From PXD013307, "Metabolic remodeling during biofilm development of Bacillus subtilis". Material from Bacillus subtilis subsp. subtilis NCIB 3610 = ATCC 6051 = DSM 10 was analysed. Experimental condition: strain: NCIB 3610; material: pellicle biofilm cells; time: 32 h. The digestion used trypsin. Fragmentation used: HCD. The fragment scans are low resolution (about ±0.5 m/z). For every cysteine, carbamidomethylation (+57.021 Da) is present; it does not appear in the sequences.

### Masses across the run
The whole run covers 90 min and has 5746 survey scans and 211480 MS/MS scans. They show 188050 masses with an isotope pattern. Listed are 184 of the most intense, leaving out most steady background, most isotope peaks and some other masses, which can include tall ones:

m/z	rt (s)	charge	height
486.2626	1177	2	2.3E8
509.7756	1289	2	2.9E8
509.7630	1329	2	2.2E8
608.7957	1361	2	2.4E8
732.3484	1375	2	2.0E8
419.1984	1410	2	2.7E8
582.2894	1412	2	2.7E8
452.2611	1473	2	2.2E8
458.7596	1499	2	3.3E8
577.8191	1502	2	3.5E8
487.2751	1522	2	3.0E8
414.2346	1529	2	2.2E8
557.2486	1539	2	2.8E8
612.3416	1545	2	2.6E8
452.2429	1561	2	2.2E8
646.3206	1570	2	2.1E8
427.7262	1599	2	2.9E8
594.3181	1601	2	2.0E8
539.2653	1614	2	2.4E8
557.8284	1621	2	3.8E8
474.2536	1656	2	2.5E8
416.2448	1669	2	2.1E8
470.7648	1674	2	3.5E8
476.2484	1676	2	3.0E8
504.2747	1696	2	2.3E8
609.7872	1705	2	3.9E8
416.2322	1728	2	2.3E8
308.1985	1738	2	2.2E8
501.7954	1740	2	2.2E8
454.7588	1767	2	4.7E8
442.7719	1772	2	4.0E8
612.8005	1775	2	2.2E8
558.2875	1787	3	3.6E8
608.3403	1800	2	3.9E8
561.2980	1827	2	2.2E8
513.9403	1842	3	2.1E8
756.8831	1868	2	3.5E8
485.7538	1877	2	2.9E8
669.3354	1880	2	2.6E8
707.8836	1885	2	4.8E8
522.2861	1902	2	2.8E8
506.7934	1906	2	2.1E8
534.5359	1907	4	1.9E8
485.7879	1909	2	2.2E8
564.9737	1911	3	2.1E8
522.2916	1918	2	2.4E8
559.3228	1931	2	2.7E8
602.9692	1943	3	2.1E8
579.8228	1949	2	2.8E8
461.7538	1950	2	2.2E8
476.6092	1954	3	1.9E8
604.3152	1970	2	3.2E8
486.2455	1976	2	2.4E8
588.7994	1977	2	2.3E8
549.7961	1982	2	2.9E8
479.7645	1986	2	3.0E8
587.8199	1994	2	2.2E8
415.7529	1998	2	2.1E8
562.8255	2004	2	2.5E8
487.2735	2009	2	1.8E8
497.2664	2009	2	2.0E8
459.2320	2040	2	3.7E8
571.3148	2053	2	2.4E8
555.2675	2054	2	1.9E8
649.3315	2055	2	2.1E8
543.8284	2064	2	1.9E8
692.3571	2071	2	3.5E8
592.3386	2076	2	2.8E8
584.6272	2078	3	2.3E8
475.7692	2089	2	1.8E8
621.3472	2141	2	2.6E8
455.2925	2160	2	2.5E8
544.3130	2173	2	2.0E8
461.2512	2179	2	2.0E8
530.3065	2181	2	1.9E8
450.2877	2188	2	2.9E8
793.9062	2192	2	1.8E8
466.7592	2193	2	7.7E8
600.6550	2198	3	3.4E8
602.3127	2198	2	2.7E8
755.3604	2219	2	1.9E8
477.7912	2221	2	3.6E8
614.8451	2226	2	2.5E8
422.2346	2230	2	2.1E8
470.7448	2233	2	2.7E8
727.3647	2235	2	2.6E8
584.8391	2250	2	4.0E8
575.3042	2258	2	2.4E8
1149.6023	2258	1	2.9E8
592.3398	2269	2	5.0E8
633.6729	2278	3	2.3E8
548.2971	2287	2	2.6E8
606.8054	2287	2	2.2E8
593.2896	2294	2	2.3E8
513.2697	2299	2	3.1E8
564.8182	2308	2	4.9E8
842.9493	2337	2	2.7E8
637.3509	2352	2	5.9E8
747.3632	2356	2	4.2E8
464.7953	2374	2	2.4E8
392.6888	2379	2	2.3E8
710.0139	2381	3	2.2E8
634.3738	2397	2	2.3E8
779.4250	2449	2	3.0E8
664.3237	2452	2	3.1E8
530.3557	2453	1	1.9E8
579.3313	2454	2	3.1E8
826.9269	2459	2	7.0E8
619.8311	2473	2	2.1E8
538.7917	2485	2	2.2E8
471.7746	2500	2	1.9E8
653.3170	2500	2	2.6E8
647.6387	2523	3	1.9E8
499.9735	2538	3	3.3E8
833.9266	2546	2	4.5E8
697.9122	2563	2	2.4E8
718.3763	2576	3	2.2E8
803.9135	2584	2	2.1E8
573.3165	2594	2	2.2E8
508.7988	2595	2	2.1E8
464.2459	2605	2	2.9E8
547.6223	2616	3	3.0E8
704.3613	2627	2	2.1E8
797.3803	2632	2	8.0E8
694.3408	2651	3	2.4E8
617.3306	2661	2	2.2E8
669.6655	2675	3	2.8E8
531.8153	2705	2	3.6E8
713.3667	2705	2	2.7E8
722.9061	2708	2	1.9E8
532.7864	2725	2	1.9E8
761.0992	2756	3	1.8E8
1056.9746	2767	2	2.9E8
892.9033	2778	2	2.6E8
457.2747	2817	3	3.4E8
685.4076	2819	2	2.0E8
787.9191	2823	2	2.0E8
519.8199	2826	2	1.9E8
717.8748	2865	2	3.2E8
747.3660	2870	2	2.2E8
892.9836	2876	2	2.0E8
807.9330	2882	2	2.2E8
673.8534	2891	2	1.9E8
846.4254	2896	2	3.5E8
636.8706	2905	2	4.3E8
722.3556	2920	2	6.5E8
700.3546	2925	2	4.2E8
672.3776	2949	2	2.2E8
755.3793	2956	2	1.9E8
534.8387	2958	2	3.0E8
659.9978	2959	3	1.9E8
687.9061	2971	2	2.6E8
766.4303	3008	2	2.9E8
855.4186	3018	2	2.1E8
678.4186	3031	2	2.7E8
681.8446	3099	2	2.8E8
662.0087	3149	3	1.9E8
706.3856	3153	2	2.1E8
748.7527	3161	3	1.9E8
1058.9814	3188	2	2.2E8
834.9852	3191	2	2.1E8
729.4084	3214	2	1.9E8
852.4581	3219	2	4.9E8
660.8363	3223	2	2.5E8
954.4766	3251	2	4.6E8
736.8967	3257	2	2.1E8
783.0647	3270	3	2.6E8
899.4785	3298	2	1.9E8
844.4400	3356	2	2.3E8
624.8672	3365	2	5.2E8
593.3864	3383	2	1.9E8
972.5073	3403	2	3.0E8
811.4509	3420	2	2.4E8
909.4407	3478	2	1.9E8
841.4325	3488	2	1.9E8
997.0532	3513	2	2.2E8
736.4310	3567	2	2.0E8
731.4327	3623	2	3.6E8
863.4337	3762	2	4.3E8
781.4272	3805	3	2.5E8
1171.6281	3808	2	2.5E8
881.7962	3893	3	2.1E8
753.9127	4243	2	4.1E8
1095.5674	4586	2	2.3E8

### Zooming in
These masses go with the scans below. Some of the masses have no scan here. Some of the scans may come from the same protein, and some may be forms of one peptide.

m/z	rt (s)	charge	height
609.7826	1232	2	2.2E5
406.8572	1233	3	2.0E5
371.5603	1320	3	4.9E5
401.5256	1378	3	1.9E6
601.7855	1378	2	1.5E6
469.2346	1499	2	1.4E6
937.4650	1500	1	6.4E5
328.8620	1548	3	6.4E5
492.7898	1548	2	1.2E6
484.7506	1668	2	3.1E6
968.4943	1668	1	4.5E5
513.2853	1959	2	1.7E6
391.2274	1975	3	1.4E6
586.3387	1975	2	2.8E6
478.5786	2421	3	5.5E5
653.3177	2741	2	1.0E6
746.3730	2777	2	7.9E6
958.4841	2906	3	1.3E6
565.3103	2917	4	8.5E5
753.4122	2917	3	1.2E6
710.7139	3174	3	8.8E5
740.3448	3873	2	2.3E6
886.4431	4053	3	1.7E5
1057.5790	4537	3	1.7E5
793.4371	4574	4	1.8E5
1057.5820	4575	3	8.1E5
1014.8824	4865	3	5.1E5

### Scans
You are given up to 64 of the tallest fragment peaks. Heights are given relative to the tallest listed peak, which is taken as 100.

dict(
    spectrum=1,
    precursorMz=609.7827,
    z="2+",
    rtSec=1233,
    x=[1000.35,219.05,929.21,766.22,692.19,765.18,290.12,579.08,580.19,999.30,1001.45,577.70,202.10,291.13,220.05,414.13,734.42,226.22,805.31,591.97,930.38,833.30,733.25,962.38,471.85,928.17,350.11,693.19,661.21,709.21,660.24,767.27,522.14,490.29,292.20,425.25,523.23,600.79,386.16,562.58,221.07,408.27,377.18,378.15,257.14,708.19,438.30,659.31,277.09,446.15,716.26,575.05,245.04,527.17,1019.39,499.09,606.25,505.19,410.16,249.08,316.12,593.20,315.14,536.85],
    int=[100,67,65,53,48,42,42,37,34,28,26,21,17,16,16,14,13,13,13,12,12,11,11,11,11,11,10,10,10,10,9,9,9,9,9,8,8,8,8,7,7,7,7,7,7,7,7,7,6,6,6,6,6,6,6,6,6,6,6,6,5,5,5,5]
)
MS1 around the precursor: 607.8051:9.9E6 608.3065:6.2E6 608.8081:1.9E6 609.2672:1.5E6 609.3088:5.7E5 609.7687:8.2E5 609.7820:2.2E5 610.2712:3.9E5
Candidates, best first: {"M[Oxidation]EHLPEQYR": "90%"}
Matched peaks:
a2 249.08
b2 277.09
a3 386.16
b3 414.13
y7 2+ 471.85
a4 499.09
b4 527.17
prec-H2O 2+ 600.79
b5-H2O 606.25
y5 692.19
y5 13C 693.19
y6 805.31

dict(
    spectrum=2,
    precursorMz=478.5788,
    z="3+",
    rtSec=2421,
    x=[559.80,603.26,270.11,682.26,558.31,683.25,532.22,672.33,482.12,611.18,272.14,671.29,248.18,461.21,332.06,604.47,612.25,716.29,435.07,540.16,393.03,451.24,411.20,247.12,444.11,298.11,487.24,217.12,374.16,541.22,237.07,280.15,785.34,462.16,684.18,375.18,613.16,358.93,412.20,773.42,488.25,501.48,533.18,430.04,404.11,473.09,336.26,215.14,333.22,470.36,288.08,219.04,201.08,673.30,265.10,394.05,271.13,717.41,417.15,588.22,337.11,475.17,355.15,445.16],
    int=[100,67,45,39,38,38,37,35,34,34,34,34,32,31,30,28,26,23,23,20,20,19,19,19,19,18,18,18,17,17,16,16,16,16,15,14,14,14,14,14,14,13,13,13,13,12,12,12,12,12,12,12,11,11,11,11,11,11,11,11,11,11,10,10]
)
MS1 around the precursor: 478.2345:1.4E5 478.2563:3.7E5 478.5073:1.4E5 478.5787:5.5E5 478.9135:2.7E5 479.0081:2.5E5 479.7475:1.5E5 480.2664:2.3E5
Candidates, best first: {"EWGVDMLAAGTRK": "99%"}
Matched peaks:
a2 288.08
y7 2+ 358.93
y3 404.11
y4 461.21
y9 2+ 482.12
b9 2+ 487.24
y5 532.22
y5 13C 533.18
y11 2+ 559.80
y6 603.26
y7 716.29
y7 13C 717.41

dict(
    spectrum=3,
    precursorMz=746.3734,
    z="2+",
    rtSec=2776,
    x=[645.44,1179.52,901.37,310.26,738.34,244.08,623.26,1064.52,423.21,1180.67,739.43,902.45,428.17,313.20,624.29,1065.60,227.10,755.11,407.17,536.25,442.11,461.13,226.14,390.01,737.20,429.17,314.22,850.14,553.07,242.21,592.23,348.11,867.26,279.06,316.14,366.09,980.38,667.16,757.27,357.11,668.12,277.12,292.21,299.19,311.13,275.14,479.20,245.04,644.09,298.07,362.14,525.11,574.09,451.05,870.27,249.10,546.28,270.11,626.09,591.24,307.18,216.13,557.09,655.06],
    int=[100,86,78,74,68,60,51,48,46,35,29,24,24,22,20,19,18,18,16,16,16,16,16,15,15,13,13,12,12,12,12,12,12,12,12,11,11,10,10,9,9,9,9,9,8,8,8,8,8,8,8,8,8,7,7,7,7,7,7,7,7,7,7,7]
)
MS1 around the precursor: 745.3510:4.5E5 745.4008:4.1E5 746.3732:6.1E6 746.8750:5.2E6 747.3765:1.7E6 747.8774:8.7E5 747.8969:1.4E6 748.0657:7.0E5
Candidates, best first: {"AIQDYYDSLLYK": "99%"}
Matched peaks:
y2-H2O 292.21
y2 310.26
b3 313.20
y3 423.21
b4 428.17
y7 2+ 451.05
y4 536.25
b5-NH3 574.09
b5 591.24
y5 623.26
y5 13C 624.29
y10-H2O 2+ 645.44
y6 738.34
y6 13C 739.43
y7 901.37
y7 13C 902.45
y8 1064.52
y8 13C 1065.60
y9 1179.52
y9 13C 1180.67

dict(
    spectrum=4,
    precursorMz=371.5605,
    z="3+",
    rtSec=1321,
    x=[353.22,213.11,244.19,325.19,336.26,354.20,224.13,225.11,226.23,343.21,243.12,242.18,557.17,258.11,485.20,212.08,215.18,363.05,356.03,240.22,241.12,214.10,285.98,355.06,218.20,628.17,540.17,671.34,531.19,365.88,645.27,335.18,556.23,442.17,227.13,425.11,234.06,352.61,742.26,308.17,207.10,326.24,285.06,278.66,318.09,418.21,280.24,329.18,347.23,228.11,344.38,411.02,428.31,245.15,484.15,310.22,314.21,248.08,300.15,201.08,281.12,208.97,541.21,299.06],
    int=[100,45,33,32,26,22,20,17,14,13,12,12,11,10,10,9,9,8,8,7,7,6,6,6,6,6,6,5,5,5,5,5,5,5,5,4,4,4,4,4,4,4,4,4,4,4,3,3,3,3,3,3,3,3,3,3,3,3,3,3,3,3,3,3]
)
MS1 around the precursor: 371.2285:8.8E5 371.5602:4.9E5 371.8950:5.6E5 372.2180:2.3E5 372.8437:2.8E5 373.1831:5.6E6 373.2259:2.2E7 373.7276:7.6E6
Candidates, best first: {"KELADALKPK": "99%"}
Matched peaks:
y4 2+ 243.12
y2 244.19
b2 258.11
y6 2+ 336.26
a3 343.21
b3-H2O 353.22
b3-H2O 13C 354.20
b4 442.17
y4 485.20
y5 556.23
b5 557.17
y6 671.34

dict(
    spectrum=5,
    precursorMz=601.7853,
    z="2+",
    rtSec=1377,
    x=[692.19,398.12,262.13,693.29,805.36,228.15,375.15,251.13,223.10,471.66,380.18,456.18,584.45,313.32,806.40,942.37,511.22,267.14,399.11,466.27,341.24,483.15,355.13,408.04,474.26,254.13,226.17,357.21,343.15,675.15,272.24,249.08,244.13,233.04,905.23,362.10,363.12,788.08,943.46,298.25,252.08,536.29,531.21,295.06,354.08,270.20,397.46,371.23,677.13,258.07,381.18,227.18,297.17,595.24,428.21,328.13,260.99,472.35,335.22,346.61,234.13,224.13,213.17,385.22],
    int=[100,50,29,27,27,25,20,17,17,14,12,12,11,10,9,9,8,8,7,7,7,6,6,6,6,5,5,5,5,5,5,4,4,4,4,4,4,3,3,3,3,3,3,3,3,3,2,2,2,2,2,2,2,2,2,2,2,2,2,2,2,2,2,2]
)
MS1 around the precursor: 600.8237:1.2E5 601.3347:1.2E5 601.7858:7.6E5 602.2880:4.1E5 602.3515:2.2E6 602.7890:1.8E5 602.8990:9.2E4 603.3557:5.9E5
Compared with scan 1, this peptide measures about 15.99 Da lighter. Recurring here: that scan's y5, y6 and y7 2+. Shifted by that mass: scan 1's b2 to 260.99, b3 to 398.12, b4 to 511.22.
Candidates, best first: {"MEHLPEQYR": "99%"}
Matched peaks:
a2 233.04
b2 260.99
b3-H2O 380.18
b3-H2O 13C 381.18
b3 398.12
b3 13C 399.11
y3 466.27
y7 2+ 471.66
a4 483.15
b4 511.22
y4 595.24
y5 692.19
y5 13C 693.29
y6 805.36
y6 13C 806.40
y7 942.37
y7 13C 943.46

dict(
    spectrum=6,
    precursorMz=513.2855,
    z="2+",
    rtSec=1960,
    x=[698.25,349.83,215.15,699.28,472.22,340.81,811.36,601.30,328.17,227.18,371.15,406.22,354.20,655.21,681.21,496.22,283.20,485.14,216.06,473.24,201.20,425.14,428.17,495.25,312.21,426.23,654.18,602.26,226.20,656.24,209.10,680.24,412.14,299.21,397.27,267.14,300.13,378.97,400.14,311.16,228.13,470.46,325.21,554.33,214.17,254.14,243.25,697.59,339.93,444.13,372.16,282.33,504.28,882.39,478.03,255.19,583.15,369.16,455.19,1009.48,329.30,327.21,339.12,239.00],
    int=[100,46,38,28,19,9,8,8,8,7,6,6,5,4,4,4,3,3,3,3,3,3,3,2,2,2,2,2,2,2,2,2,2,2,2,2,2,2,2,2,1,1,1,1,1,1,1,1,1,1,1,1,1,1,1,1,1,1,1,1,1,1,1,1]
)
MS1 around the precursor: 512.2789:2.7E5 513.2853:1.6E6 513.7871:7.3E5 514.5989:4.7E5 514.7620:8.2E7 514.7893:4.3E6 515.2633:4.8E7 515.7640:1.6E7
Candidates, best first: {"DVIPETPVR": "99%"}
Matched peaks:
b2 215.15
b3 328.17
y6-H2O 2+ 340.81
y6 2+ 349.83
y3-NH3 354.20
y3 371.15
y3 13C 372.16
y7 2+ 406.22
b4 425.14
y4 472.22
y4 13C 473.24
y5 601.30
y5 13C 602.26
b6 655.21
b6 13C 656.24
y6-NH3 681.21
y6 698.25
y6 13C 699.28
y7 811.36

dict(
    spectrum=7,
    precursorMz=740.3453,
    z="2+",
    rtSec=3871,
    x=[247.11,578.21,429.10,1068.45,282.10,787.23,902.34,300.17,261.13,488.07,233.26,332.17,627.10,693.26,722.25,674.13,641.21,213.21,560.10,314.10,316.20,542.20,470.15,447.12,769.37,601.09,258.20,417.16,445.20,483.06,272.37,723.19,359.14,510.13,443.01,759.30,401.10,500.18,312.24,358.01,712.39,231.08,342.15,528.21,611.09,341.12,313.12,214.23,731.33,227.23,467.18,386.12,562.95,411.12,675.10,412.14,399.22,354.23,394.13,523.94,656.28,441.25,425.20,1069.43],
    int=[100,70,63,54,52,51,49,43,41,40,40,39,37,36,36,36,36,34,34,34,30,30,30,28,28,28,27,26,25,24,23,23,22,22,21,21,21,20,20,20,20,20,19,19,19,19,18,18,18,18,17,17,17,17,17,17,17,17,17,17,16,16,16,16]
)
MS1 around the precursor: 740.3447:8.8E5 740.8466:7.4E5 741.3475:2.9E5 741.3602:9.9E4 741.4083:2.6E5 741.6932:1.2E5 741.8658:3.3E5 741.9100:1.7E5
Candidates, best first: {"WATEWIDPSFLD": "99%"}
Matched peaks:
y2 247.11
b2 258.20
b3-H2O 341.12
b3 359.14
y3 394.13
b4-H2O 470.15
b4 488.07
y5 578.21
b5-H2O 656.28
b5 674.13
b5 13C 675.10
y6 693.26
prec-H2O 2+ 731.33
b6-H2O 769.37
b6 787.23
b7 902.34
b9-H2O 1068.45
b9-H2O 13C 1069.43

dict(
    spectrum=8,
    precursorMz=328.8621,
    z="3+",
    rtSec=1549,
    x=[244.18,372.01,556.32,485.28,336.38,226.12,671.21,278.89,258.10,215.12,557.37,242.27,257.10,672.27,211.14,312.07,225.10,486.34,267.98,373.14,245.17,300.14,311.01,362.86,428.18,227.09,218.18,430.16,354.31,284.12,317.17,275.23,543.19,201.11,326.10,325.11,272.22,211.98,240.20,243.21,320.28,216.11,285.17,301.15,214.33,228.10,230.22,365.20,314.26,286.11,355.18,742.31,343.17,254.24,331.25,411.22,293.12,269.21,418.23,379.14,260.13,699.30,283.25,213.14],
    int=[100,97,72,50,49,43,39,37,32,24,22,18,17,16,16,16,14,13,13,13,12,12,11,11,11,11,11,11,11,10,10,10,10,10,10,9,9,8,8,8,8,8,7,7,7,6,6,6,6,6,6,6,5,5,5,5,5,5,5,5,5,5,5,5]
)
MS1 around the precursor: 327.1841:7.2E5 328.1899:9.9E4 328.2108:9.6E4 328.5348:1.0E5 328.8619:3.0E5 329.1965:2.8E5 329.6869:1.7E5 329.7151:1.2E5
Against scan 4, this peptide measures about 128.10 Da lighter. Recurring here: that scan's y2, y4, y5, y6 and y6 2+. Moved by the same mass: that scan's b4 to 314.26 (b3 here).
Candidates, best first: {"ELADALKPK": "99%"}
Matched peaks:
a2 or b4 2+ 215.12
b2-H2O 225.10
y2-H2O 226.12
y2 244.18
y5 2+ 278.89
b3 314.26
y6 2+ 336.38
y3 or y7 2+ 372.01
y8 2+ 428.18
y4 485.28
y4 13C 486.34
y5 556.32
y5 13C 557.37
y6 671.21
y6 13C 672.27
y7 742.31

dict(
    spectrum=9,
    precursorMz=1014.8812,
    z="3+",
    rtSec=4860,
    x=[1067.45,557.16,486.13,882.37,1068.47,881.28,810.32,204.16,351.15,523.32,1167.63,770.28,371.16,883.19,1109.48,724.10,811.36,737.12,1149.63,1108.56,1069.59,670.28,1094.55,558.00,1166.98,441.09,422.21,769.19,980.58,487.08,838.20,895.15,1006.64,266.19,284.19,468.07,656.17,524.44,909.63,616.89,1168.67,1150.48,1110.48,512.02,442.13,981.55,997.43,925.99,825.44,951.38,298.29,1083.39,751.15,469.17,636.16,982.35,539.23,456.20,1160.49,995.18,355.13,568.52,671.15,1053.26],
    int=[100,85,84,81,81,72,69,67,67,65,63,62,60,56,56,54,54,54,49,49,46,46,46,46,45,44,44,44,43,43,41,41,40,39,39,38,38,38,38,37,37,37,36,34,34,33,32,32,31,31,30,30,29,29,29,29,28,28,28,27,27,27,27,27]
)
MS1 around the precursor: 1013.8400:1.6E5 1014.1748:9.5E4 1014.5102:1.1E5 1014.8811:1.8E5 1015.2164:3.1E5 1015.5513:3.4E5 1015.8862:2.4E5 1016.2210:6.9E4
Candidates, best first: {"LIGAEPDEVAIVPSVSDALVSVASSLTAFGK": "99%"}
Matched peaks:
y2 204.16
b3 284.19
y3 351.15
b4 355.13
y4 422.21
a5 456.20
y5 523.32
y6 636.16
y8 810.32
b8 825.44
y9 881.28
b18 2+ 882.37
y10 980.58
y10 13C 981.55
b10 995.18
y11 1067.45
y11 13C 1068.47
b11 1108.56
y23 2+ 1109.48
b24 2+ 1160.49

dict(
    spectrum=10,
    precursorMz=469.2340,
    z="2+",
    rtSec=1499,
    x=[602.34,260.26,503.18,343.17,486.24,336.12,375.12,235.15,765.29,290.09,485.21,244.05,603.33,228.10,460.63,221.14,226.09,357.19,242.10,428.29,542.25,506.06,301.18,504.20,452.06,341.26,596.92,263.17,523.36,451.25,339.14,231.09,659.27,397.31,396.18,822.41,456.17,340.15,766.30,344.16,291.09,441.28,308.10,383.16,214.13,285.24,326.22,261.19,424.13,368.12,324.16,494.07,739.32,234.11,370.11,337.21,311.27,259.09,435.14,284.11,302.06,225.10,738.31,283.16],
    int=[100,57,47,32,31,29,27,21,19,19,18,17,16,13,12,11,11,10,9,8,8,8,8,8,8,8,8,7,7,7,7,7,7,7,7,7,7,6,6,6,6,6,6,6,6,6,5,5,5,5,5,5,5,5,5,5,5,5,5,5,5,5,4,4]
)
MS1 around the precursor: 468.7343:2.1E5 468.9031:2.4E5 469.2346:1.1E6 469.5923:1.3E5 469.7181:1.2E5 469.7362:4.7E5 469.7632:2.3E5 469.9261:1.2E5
Candidates, best first: {"DGYVQDIK": "99%"}
Matched peaks:
y2-H2O 242.10
y2 260.26
a3 308.10
b3 336.12
y3-H2O 357.19
y3 375.12
b4 435.14
y4-H2O 485.21
y4-NH3 486.24
y4 503.18
y4 13C 504.20
y5 602.34
y5 13C 603.33
y6 765.29
y6 13C 766.30
y7 822.41

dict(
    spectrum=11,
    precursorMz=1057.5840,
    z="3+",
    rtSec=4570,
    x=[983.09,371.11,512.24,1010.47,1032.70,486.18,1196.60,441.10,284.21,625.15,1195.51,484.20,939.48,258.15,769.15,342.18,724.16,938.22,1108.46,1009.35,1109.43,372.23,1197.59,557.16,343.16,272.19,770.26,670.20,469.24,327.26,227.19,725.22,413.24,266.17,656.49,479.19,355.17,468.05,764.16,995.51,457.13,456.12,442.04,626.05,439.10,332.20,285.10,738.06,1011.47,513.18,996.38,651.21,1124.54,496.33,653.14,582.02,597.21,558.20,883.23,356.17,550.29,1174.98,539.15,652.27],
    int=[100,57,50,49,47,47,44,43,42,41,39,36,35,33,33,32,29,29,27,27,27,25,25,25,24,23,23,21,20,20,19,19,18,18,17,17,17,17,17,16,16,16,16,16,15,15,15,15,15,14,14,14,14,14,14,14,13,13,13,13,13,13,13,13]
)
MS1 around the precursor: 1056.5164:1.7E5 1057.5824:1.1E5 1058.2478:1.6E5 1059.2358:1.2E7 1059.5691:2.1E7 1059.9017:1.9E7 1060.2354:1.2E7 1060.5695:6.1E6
Compared with scan 9, this peptide measures about 128.11 Da heavier. Recurring here: that scan's b3, b4 and b10. Shifted by that mass: that scan's y2 to 332.20 (y3 here), y3 to 479.19 (y4 here), y4 to 550.29 (y5 here), y5 to 651.21 (y6 here), y6 to 764.16 (y7 here).
Candidates, best first: {"LIGAEPDEVAIVPSVSDALVSVASSLTAFGKK": "90%"}
Matched peaks:
b2 227.19
b3 284.21
y3 332.20
b4 355.17
a5 456.12
y4 479.19
b5 484.20
y5 550.29
y6 651.21
y7 764.16
y9 938.22
y28 3+ or b19 2+ 939.48
b10 995.51
y10 1009.35
y11 or b11 1108.46
y23 2+ 1124.54
y12 1195.51

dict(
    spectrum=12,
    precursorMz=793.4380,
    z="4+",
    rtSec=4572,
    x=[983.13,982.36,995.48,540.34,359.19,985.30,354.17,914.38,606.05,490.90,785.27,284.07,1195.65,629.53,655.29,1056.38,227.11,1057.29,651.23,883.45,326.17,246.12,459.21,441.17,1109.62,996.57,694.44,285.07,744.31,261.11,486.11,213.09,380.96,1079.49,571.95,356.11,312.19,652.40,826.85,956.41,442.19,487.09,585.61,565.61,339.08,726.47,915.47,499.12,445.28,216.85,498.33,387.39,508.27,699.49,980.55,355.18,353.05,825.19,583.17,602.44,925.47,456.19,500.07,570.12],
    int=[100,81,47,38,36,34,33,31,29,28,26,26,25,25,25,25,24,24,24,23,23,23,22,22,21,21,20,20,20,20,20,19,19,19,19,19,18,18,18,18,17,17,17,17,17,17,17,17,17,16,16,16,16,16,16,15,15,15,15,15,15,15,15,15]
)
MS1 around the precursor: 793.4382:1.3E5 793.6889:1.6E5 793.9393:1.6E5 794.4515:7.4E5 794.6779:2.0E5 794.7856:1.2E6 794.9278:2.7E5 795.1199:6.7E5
The same neutral mass as scan 11, at another charge and at about the same time. The peaks in common include scan 11's b2, b3, b10, y6 and y12.
Candidates, best first: {"LIGAEPDEVAIVPSVSDALVSVASSLTAFGKK": "90%"}
Matched peaks:
b2 227.11
b3 284.07
y6 2+ 326.17
a5 456.19
y6 651.23
y20 2+ or y30 3+ 982.36
b10 995.48
b10 13C 996.57
y12 1195.65

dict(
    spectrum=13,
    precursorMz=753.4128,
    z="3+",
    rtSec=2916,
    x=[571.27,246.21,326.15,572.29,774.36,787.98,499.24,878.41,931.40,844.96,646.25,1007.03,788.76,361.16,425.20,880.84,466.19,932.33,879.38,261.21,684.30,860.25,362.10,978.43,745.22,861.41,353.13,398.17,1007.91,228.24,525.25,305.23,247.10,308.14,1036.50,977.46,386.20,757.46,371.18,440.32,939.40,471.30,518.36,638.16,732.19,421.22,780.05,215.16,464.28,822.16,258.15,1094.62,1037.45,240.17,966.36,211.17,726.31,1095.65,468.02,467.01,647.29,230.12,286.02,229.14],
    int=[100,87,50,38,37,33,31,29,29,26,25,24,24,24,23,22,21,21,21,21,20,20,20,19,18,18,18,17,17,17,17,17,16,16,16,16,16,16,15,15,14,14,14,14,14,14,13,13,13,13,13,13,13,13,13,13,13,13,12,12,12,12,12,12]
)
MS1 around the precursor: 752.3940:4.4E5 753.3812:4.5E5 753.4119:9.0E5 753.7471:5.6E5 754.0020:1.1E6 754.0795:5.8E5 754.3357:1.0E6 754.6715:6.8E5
Candidates, best first: {"KGSLLFVDAYQSAGHIPIDVK": "99%"}
Matched peaks:
y2 246.21
y3 361.16
b4 386.20
b5 499.24
y5 571.27
y5 13C 572.29
b6 646.25
b6 13C 647.29
y6 684.30
y14 2+ 757.46
b15 2+ 787.98
y8 878.41
y8 13C 879.38
y16 2+ 880.84
b9 931.40
b9 13C 932.33
b19 2+ 1007.03
y10 1036.50
y10 13C 1037.45

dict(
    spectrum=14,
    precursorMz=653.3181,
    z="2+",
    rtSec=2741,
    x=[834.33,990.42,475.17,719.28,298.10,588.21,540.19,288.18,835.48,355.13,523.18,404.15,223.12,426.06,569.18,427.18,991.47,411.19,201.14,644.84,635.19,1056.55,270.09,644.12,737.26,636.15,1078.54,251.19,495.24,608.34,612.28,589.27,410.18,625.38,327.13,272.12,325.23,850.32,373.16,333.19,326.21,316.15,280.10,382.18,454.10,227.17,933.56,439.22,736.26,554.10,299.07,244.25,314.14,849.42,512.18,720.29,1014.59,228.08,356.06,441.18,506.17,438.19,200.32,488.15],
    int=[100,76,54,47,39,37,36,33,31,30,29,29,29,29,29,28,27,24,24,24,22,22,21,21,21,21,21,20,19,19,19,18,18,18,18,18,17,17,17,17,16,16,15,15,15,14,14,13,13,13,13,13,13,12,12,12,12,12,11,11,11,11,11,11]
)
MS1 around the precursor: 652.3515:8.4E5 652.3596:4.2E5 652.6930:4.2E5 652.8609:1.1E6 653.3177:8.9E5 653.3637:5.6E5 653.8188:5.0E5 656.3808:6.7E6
Against scan 2, this peptide measures about 128.09 Da lighter. Shifted by that mass: that scan's y4 to 333.19 (y3 here), y5 to 404.15 (y4 here), y6 to 475.17 (y5 here), y7 to 588.21 (y6 here).
Candidates, best first: {"EWGVDMLAAGTR": "99%"}
Matched peaks:
a2 288.18
b2-H2O 298.10
b2 316.15
y3 333.19
b3-H2O 355.13
b3 373.16
y4 404.15
b4-H2O 454.10
y5 475.17
b5-H2O 569.18
y6 588.21
y6 13C 589.27
prec-H2O 2+ 644.12
y7 719.28
y7 13C 720.29
y8 834.33
y8 13C 835.48
y10 990.42
y10 13C 991.47

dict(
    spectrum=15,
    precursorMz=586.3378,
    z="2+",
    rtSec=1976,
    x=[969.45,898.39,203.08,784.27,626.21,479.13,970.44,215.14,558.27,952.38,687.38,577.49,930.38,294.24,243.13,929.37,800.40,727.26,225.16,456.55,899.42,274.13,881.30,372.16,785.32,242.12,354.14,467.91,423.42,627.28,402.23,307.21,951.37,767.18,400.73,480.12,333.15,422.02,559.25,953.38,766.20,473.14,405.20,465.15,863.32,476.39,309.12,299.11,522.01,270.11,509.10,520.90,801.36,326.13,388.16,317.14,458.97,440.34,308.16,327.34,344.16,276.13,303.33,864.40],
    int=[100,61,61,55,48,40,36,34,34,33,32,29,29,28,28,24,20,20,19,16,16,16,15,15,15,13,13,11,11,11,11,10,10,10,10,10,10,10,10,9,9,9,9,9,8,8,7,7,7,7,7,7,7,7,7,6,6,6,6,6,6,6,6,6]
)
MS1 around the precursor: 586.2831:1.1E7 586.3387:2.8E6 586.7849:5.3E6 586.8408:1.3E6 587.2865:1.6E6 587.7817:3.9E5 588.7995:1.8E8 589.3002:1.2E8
Candidates, best first: {"ELELEGVVKR": "99%"}
Matched peaks:
a2 215.14
b2-H2O 225.16
b2 243.13
y2 303.33
b3-H2O 354.14
b3 372.16
y7 2+ 400.73
y3 402.23
y8 2+ 465.15
y9 2+ 522.01
y5 558.27
y5 13C 559.25
prec-H2O 2+ 577.49
y6 687.38
y7 800.40
y7 13C 801.36
y8 929.37

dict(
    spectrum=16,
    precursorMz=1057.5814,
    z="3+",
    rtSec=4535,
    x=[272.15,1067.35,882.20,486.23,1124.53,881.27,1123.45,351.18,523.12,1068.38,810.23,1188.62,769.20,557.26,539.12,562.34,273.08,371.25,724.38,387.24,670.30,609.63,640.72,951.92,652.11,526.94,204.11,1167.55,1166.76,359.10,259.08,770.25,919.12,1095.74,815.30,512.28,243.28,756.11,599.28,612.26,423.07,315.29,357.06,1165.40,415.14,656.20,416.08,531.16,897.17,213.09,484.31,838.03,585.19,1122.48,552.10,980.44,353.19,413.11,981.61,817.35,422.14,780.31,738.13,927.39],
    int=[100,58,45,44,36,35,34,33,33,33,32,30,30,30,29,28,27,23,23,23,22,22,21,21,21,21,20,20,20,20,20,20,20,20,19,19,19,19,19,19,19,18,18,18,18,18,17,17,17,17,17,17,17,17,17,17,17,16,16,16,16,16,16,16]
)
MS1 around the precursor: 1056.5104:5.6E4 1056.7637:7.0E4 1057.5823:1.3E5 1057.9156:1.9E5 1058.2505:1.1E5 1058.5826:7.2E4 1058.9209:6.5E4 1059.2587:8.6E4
Compared with scan 9, the neutral mass is about 128.10 Da heavier. The peaks in common include scan 9's y2, y3, y4, y5, y8, y9, y10 and y11. Moved by the same mass: that scan's b10 to 1123.45 (b11 here).
Candidates, best first: {"KLIGAEPDEVAIVPSVSDALVSVASSLTAFGK": "90%"}
Matched peaks:
y2 204.11
y3 351.18
y4 422.14
y5 523.12
b11 2+ 562.34
b6 612.26
y8 810.23
y9 881.27
y10 980.44
y11 1067.35
y11 13C 1068.38
b11 1123.45

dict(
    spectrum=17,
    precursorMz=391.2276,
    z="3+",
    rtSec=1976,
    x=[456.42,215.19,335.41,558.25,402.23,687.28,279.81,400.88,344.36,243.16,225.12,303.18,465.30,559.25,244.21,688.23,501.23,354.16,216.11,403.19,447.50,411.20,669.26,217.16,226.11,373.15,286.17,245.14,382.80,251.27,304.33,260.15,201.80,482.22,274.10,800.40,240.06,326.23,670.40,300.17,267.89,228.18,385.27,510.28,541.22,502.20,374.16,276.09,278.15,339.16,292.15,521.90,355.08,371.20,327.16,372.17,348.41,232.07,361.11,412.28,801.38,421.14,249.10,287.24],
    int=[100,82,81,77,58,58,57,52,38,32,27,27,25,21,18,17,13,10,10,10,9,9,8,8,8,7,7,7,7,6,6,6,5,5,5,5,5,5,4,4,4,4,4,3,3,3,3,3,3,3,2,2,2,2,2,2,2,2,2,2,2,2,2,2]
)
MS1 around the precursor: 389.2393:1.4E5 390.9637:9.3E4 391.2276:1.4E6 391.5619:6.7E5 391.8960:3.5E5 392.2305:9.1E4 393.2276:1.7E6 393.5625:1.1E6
The same neutral mass as scan 15, at another charge and at about the same time. Shared peaks include that scan's y2, y3, y5, y6, y7, y7 2+, y8 2+ and y9 2+.
Candidates, best first: {"ELELEGVVKR": "99%"}
Matched peaks:
a2 215.19
b2-H2O 225.12
b2 243.16
y5 2+ 279.81
y2 303.18
y6 2+ 344.36
b3-H2O 354.16
b3-H2O 13C 355.08
y7 2+ 400.88
y3 402.23
y3 13C 403.19
y8 2+ 465.30
y4 501.23
y4 13C 502.20
y9 2+ 521.90
y5 558.25
y5 13C 559.25
y6 687.28
y6 13C 688.23
y7 800.40
y7 13C 801.38

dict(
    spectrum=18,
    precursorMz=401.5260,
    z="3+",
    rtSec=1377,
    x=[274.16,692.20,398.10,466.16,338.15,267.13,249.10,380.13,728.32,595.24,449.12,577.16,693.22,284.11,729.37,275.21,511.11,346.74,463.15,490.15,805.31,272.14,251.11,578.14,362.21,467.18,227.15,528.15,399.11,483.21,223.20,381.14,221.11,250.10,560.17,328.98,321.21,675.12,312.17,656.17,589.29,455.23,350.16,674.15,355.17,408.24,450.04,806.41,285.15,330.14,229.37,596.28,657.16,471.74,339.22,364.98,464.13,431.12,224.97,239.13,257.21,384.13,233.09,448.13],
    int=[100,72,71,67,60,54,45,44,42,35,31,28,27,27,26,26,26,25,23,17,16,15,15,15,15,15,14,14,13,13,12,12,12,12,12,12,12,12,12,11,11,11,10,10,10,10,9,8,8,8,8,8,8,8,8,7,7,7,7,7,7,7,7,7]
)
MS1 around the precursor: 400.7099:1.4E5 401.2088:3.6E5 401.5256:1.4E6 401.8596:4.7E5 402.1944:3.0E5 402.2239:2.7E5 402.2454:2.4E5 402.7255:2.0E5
Same neutral mass as scan 5, at another charge and at about the same time. Recurring here: that scan's b3, b4, y3, y4, y5, y6 and y7 2+.
Candidates, best first: {"MEHLPEQYR": "99%"}
Matched peaks:
a2 233.09
y2 338.15
y5 2+ 346.74
b3 398.10
b3 13C 399.11
y3-H2O 448.13
y3-NH3 449.12
y3-NH3 13C 450.04
y3 466.16
y3 13C 467.18
y7 2+ 471.74
b4 511.11
y4 595.24
y4 13C 596.28
y5 692.20
y5 13C 693.22
y6 805.31
y6 13C 806.41

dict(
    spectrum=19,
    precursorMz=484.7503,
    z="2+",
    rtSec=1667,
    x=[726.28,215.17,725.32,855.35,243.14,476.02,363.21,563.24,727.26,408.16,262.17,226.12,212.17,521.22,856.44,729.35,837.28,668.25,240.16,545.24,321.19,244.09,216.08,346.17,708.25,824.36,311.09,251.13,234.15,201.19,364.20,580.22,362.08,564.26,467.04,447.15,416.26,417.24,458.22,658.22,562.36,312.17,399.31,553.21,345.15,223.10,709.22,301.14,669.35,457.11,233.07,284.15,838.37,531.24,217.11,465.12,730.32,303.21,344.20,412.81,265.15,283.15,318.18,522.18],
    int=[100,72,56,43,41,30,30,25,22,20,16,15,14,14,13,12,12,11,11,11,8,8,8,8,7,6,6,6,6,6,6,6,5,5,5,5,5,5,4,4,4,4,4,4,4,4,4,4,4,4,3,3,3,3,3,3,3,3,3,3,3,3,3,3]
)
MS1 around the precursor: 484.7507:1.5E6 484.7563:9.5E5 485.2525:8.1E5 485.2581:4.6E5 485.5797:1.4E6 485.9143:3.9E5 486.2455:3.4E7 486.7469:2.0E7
Candidates, best first: {"IEYSLTDK": "99%"}
Matched peaks:
a2 215.17
b2 243.14
y2 262.17
y3-H2O 345.15
y3-NH3 346.17
y3 363.21
y3 13C 364.20
y4-H2O 458.22
y5-H2O 545.24
y5 563.24
y5 13C 564.26
y6-H2O 708.25
y6 726.28
y6 13C 727.26
y7-H2O 837.28
y7 855.35
y7 13C 856.44

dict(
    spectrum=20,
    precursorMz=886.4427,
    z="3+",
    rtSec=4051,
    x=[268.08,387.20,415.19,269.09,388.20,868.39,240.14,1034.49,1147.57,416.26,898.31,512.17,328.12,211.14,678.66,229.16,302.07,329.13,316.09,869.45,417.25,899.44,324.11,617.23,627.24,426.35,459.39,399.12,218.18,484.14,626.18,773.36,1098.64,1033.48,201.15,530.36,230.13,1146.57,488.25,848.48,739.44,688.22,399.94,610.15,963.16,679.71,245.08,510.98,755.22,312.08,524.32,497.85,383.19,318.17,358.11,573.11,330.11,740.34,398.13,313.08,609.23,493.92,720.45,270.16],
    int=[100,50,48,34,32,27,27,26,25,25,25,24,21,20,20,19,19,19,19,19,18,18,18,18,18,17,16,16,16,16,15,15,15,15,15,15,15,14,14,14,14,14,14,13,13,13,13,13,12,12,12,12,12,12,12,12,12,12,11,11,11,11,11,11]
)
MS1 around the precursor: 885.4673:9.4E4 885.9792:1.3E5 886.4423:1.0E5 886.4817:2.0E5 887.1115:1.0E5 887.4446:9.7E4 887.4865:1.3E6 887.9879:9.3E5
Candidates, best first: none found

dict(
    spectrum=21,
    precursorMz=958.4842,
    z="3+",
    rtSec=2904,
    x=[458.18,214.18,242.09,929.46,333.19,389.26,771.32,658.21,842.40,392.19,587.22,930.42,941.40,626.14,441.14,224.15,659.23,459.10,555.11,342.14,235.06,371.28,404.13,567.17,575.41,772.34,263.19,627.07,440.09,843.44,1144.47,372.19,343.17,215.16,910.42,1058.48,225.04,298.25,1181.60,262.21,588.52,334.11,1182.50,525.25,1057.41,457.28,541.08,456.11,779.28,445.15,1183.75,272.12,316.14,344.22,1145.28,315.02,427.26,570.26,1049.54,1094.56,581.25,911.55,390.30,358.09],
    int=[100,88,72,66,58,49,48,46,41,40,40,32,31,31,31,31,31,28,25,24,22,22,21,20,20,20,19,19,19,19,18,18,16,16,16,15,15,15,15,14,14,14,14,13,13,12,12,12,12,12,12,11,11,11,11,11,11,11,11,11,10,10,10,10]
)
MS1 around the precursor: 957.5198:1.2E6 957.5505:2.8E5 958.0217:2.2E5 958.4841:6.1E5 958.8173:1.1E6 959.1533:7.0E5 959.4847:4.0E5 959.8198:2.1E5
Candidates, best first: {"QLFPTLQTHTMLASCSQSALAEPVSR": "90%"}
Matched peaks:
a2 214.18
b2 242.09
y2 262.21
b3 389.26
b3 13C 390.30
y4-NH3 441.14
y4 458.18
y4 13C 459.10
b5-NH3 or y5-NH3 570.26
y5 or b5 587.22
y6 658.21
y7 771.32
y7 13C 772.34
y8 842.40
y8 13C 843.44
y9 or b8 929.46
y10 1057.41

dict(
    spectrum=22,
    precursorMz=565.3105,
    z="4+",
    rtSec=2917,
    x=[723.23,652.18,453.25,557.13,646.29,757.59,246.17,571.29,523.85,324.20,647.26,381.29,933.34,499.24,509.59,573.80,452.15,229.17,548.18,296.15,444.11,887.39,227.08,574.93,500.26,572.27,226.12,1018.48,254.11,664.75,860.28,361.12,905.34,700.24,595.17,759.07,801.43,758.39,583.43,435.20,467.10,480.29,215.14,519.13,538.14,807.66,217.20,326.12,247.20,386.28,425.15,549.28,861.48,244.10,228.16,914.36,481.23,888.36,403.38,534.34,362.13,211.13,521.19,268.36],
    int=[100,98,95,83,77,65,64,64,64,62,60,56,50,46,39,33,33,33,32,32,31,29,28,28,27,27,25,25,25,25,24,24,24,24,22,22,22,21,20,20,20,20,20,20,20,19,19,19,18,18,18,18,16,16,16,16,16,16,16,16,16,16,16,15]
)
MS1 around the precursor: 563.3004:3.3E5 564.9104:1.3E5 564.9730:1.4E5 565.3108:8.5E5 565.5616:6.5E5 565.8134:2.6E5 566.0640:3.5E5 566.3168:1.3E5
Same neutral mass as scan 13, at another charge and at about the same time. Recurring here: that scan's b4, b5, b6, y2, y3, y5 and y14 2+.
Candidates, best first: {"KGSLLFVDAYQSAGHIPIDVK": "99%"}
Matched peaks:
y2 246.17
y3 361.12
b4 386.28
y13 3+ 467.10
b5 499.24
y10 2+ 519.13
b10 2+ 548.18
y5 571.29
y5 13C 572.27
b6 646.29
y12 2+ 664.75
y13 2+ 700.24
y14 2+ 757.59
b9-NH3 914.36

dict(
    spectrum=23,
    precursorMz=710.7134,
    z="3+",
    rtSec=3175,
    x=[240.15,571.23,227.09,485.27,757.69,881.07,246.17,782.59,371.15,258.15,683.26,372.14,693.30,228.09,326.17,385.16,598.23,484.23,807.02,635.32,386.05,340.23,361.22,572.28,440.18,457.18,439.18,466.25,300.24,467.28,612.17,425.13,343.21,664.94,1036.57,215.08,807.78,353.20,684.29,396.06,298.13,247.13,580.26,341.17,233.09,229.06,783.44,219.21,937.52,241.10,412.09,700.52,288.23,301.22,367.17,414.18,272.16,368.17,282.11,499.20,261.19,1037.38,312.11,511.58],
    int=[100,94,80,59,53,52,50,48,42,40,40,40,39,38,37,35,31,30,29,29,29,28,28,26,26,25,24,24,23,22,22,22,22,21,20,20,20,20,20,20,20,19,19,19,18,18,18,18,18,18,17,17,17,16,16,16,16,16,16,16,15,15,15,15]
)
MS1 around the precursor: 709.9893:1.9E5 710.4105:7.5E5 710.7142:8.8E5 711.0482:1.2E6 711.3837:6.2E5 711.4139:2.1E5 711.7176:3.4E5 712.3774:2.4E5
Compared with scan 22, this peptide measures about 128.09 Da lighter. The peaks in common include that scan's y2, y3, y5 and y14 2+. Moved by the same mass: scan 22's b4 to 258.15 (b3 here), b5 to 371.15 (b4 here).
Candidates, best first: {"GSLLFVDAYQSAGHIPIDVK": "99%"}
Matched peaks:
b3-H2O 240.15
y2 246.17
b3 258.15
b4-H2O 353.20
y3 361.22
b4 371.15
y5 571.23
y5 13C 572.28
y14 2+ 757.69
y15 2+ 807.02
y10 1036.57
y10 13C 1037.38

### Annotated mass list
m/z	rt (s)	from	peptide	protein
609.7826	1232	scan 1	M[Oxidation]EHLPEQYR	ycbU
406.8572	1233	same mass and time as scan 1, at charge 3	M[Oxidation]EHLPEQYR	ycbU
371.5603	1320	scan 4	KELADALKPK	ycbU
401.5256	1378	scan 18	MEHLPEQYR	ycbU
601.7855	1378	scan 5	MEHLPEQYR	ycbU
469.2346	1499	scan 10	DGYVQDIK	ycbU
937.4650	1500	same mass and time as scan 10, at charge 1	DGYVQDIK	ycbU
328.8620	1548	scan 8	ELADALKPK	ycbU
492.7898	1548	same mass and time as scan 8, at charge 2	ELADALKPK	ycbU
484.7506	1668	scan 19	IEYSLTDK	yvaP
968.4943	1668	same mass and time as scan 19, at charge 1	IEYSLTDK	yvaP
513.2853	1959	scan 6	DVIPETPVR	yvaP
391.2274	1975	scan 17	ELELEGVVKR	yvaP
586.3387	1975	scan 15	ELELEGVVKR	yvaP
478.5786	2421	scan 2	EWGVDMLAAGTRK	ycbU
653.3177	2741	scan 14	EWGVDMLAAGTR	ycbU
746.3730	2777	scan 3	AIQDYYDSLLYK	ycbU
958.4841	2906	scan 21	QLFPTLQTHTMLASCSQSALAEPVSR	ycbU
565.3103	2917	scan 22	KGSLLFVDAYQSAGHIPIDVK	ycbU
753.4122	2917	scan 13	KGSLLFVDAYQSAGHIPIDVK	ycbU
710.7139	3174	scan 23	GSLLFVDAYQSAGHIPIDVK	ycbU
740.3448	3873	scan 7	WATEWIDPSFLD	yvaP
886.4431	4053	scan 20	unassigned	-
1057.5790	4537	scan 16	KLIGAEPDEVAIVPSVSDALVSVASSLTAFGK	ycbU
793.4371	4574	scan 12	LIGAEPDEVAIVPSVSDALVSVASSLTAFGKK	ycbU
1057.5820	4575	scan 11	LIGAEPDEVAIVPSVSDALVSVASSLTAFGKK	ycbU
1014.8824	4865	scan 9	LIGAEPDEVAIVPSVSDALVSVASSLTAFGK	ycbU

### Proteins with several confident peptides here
- Scans 1, 2, 3, 4, 5, 8, 9, 10, 11, 12, 13, 14, 16, 18, 21, 22 and 23: 13 peptides of Uncharacterized aminotransferase YcbU (ycbU, P42253). These scans cover residues 1-47, 67-99, 158-165, 174-207 and 222-231 of its 370 residues.
- Scans 6, 7, 15, 17 and 19: 4 peptides of Uncharacterized HTH-type transcriptional regulator YvaP (yvaP, O32238). These scans cover residues 57-83 and 97-108 of its 108 residues.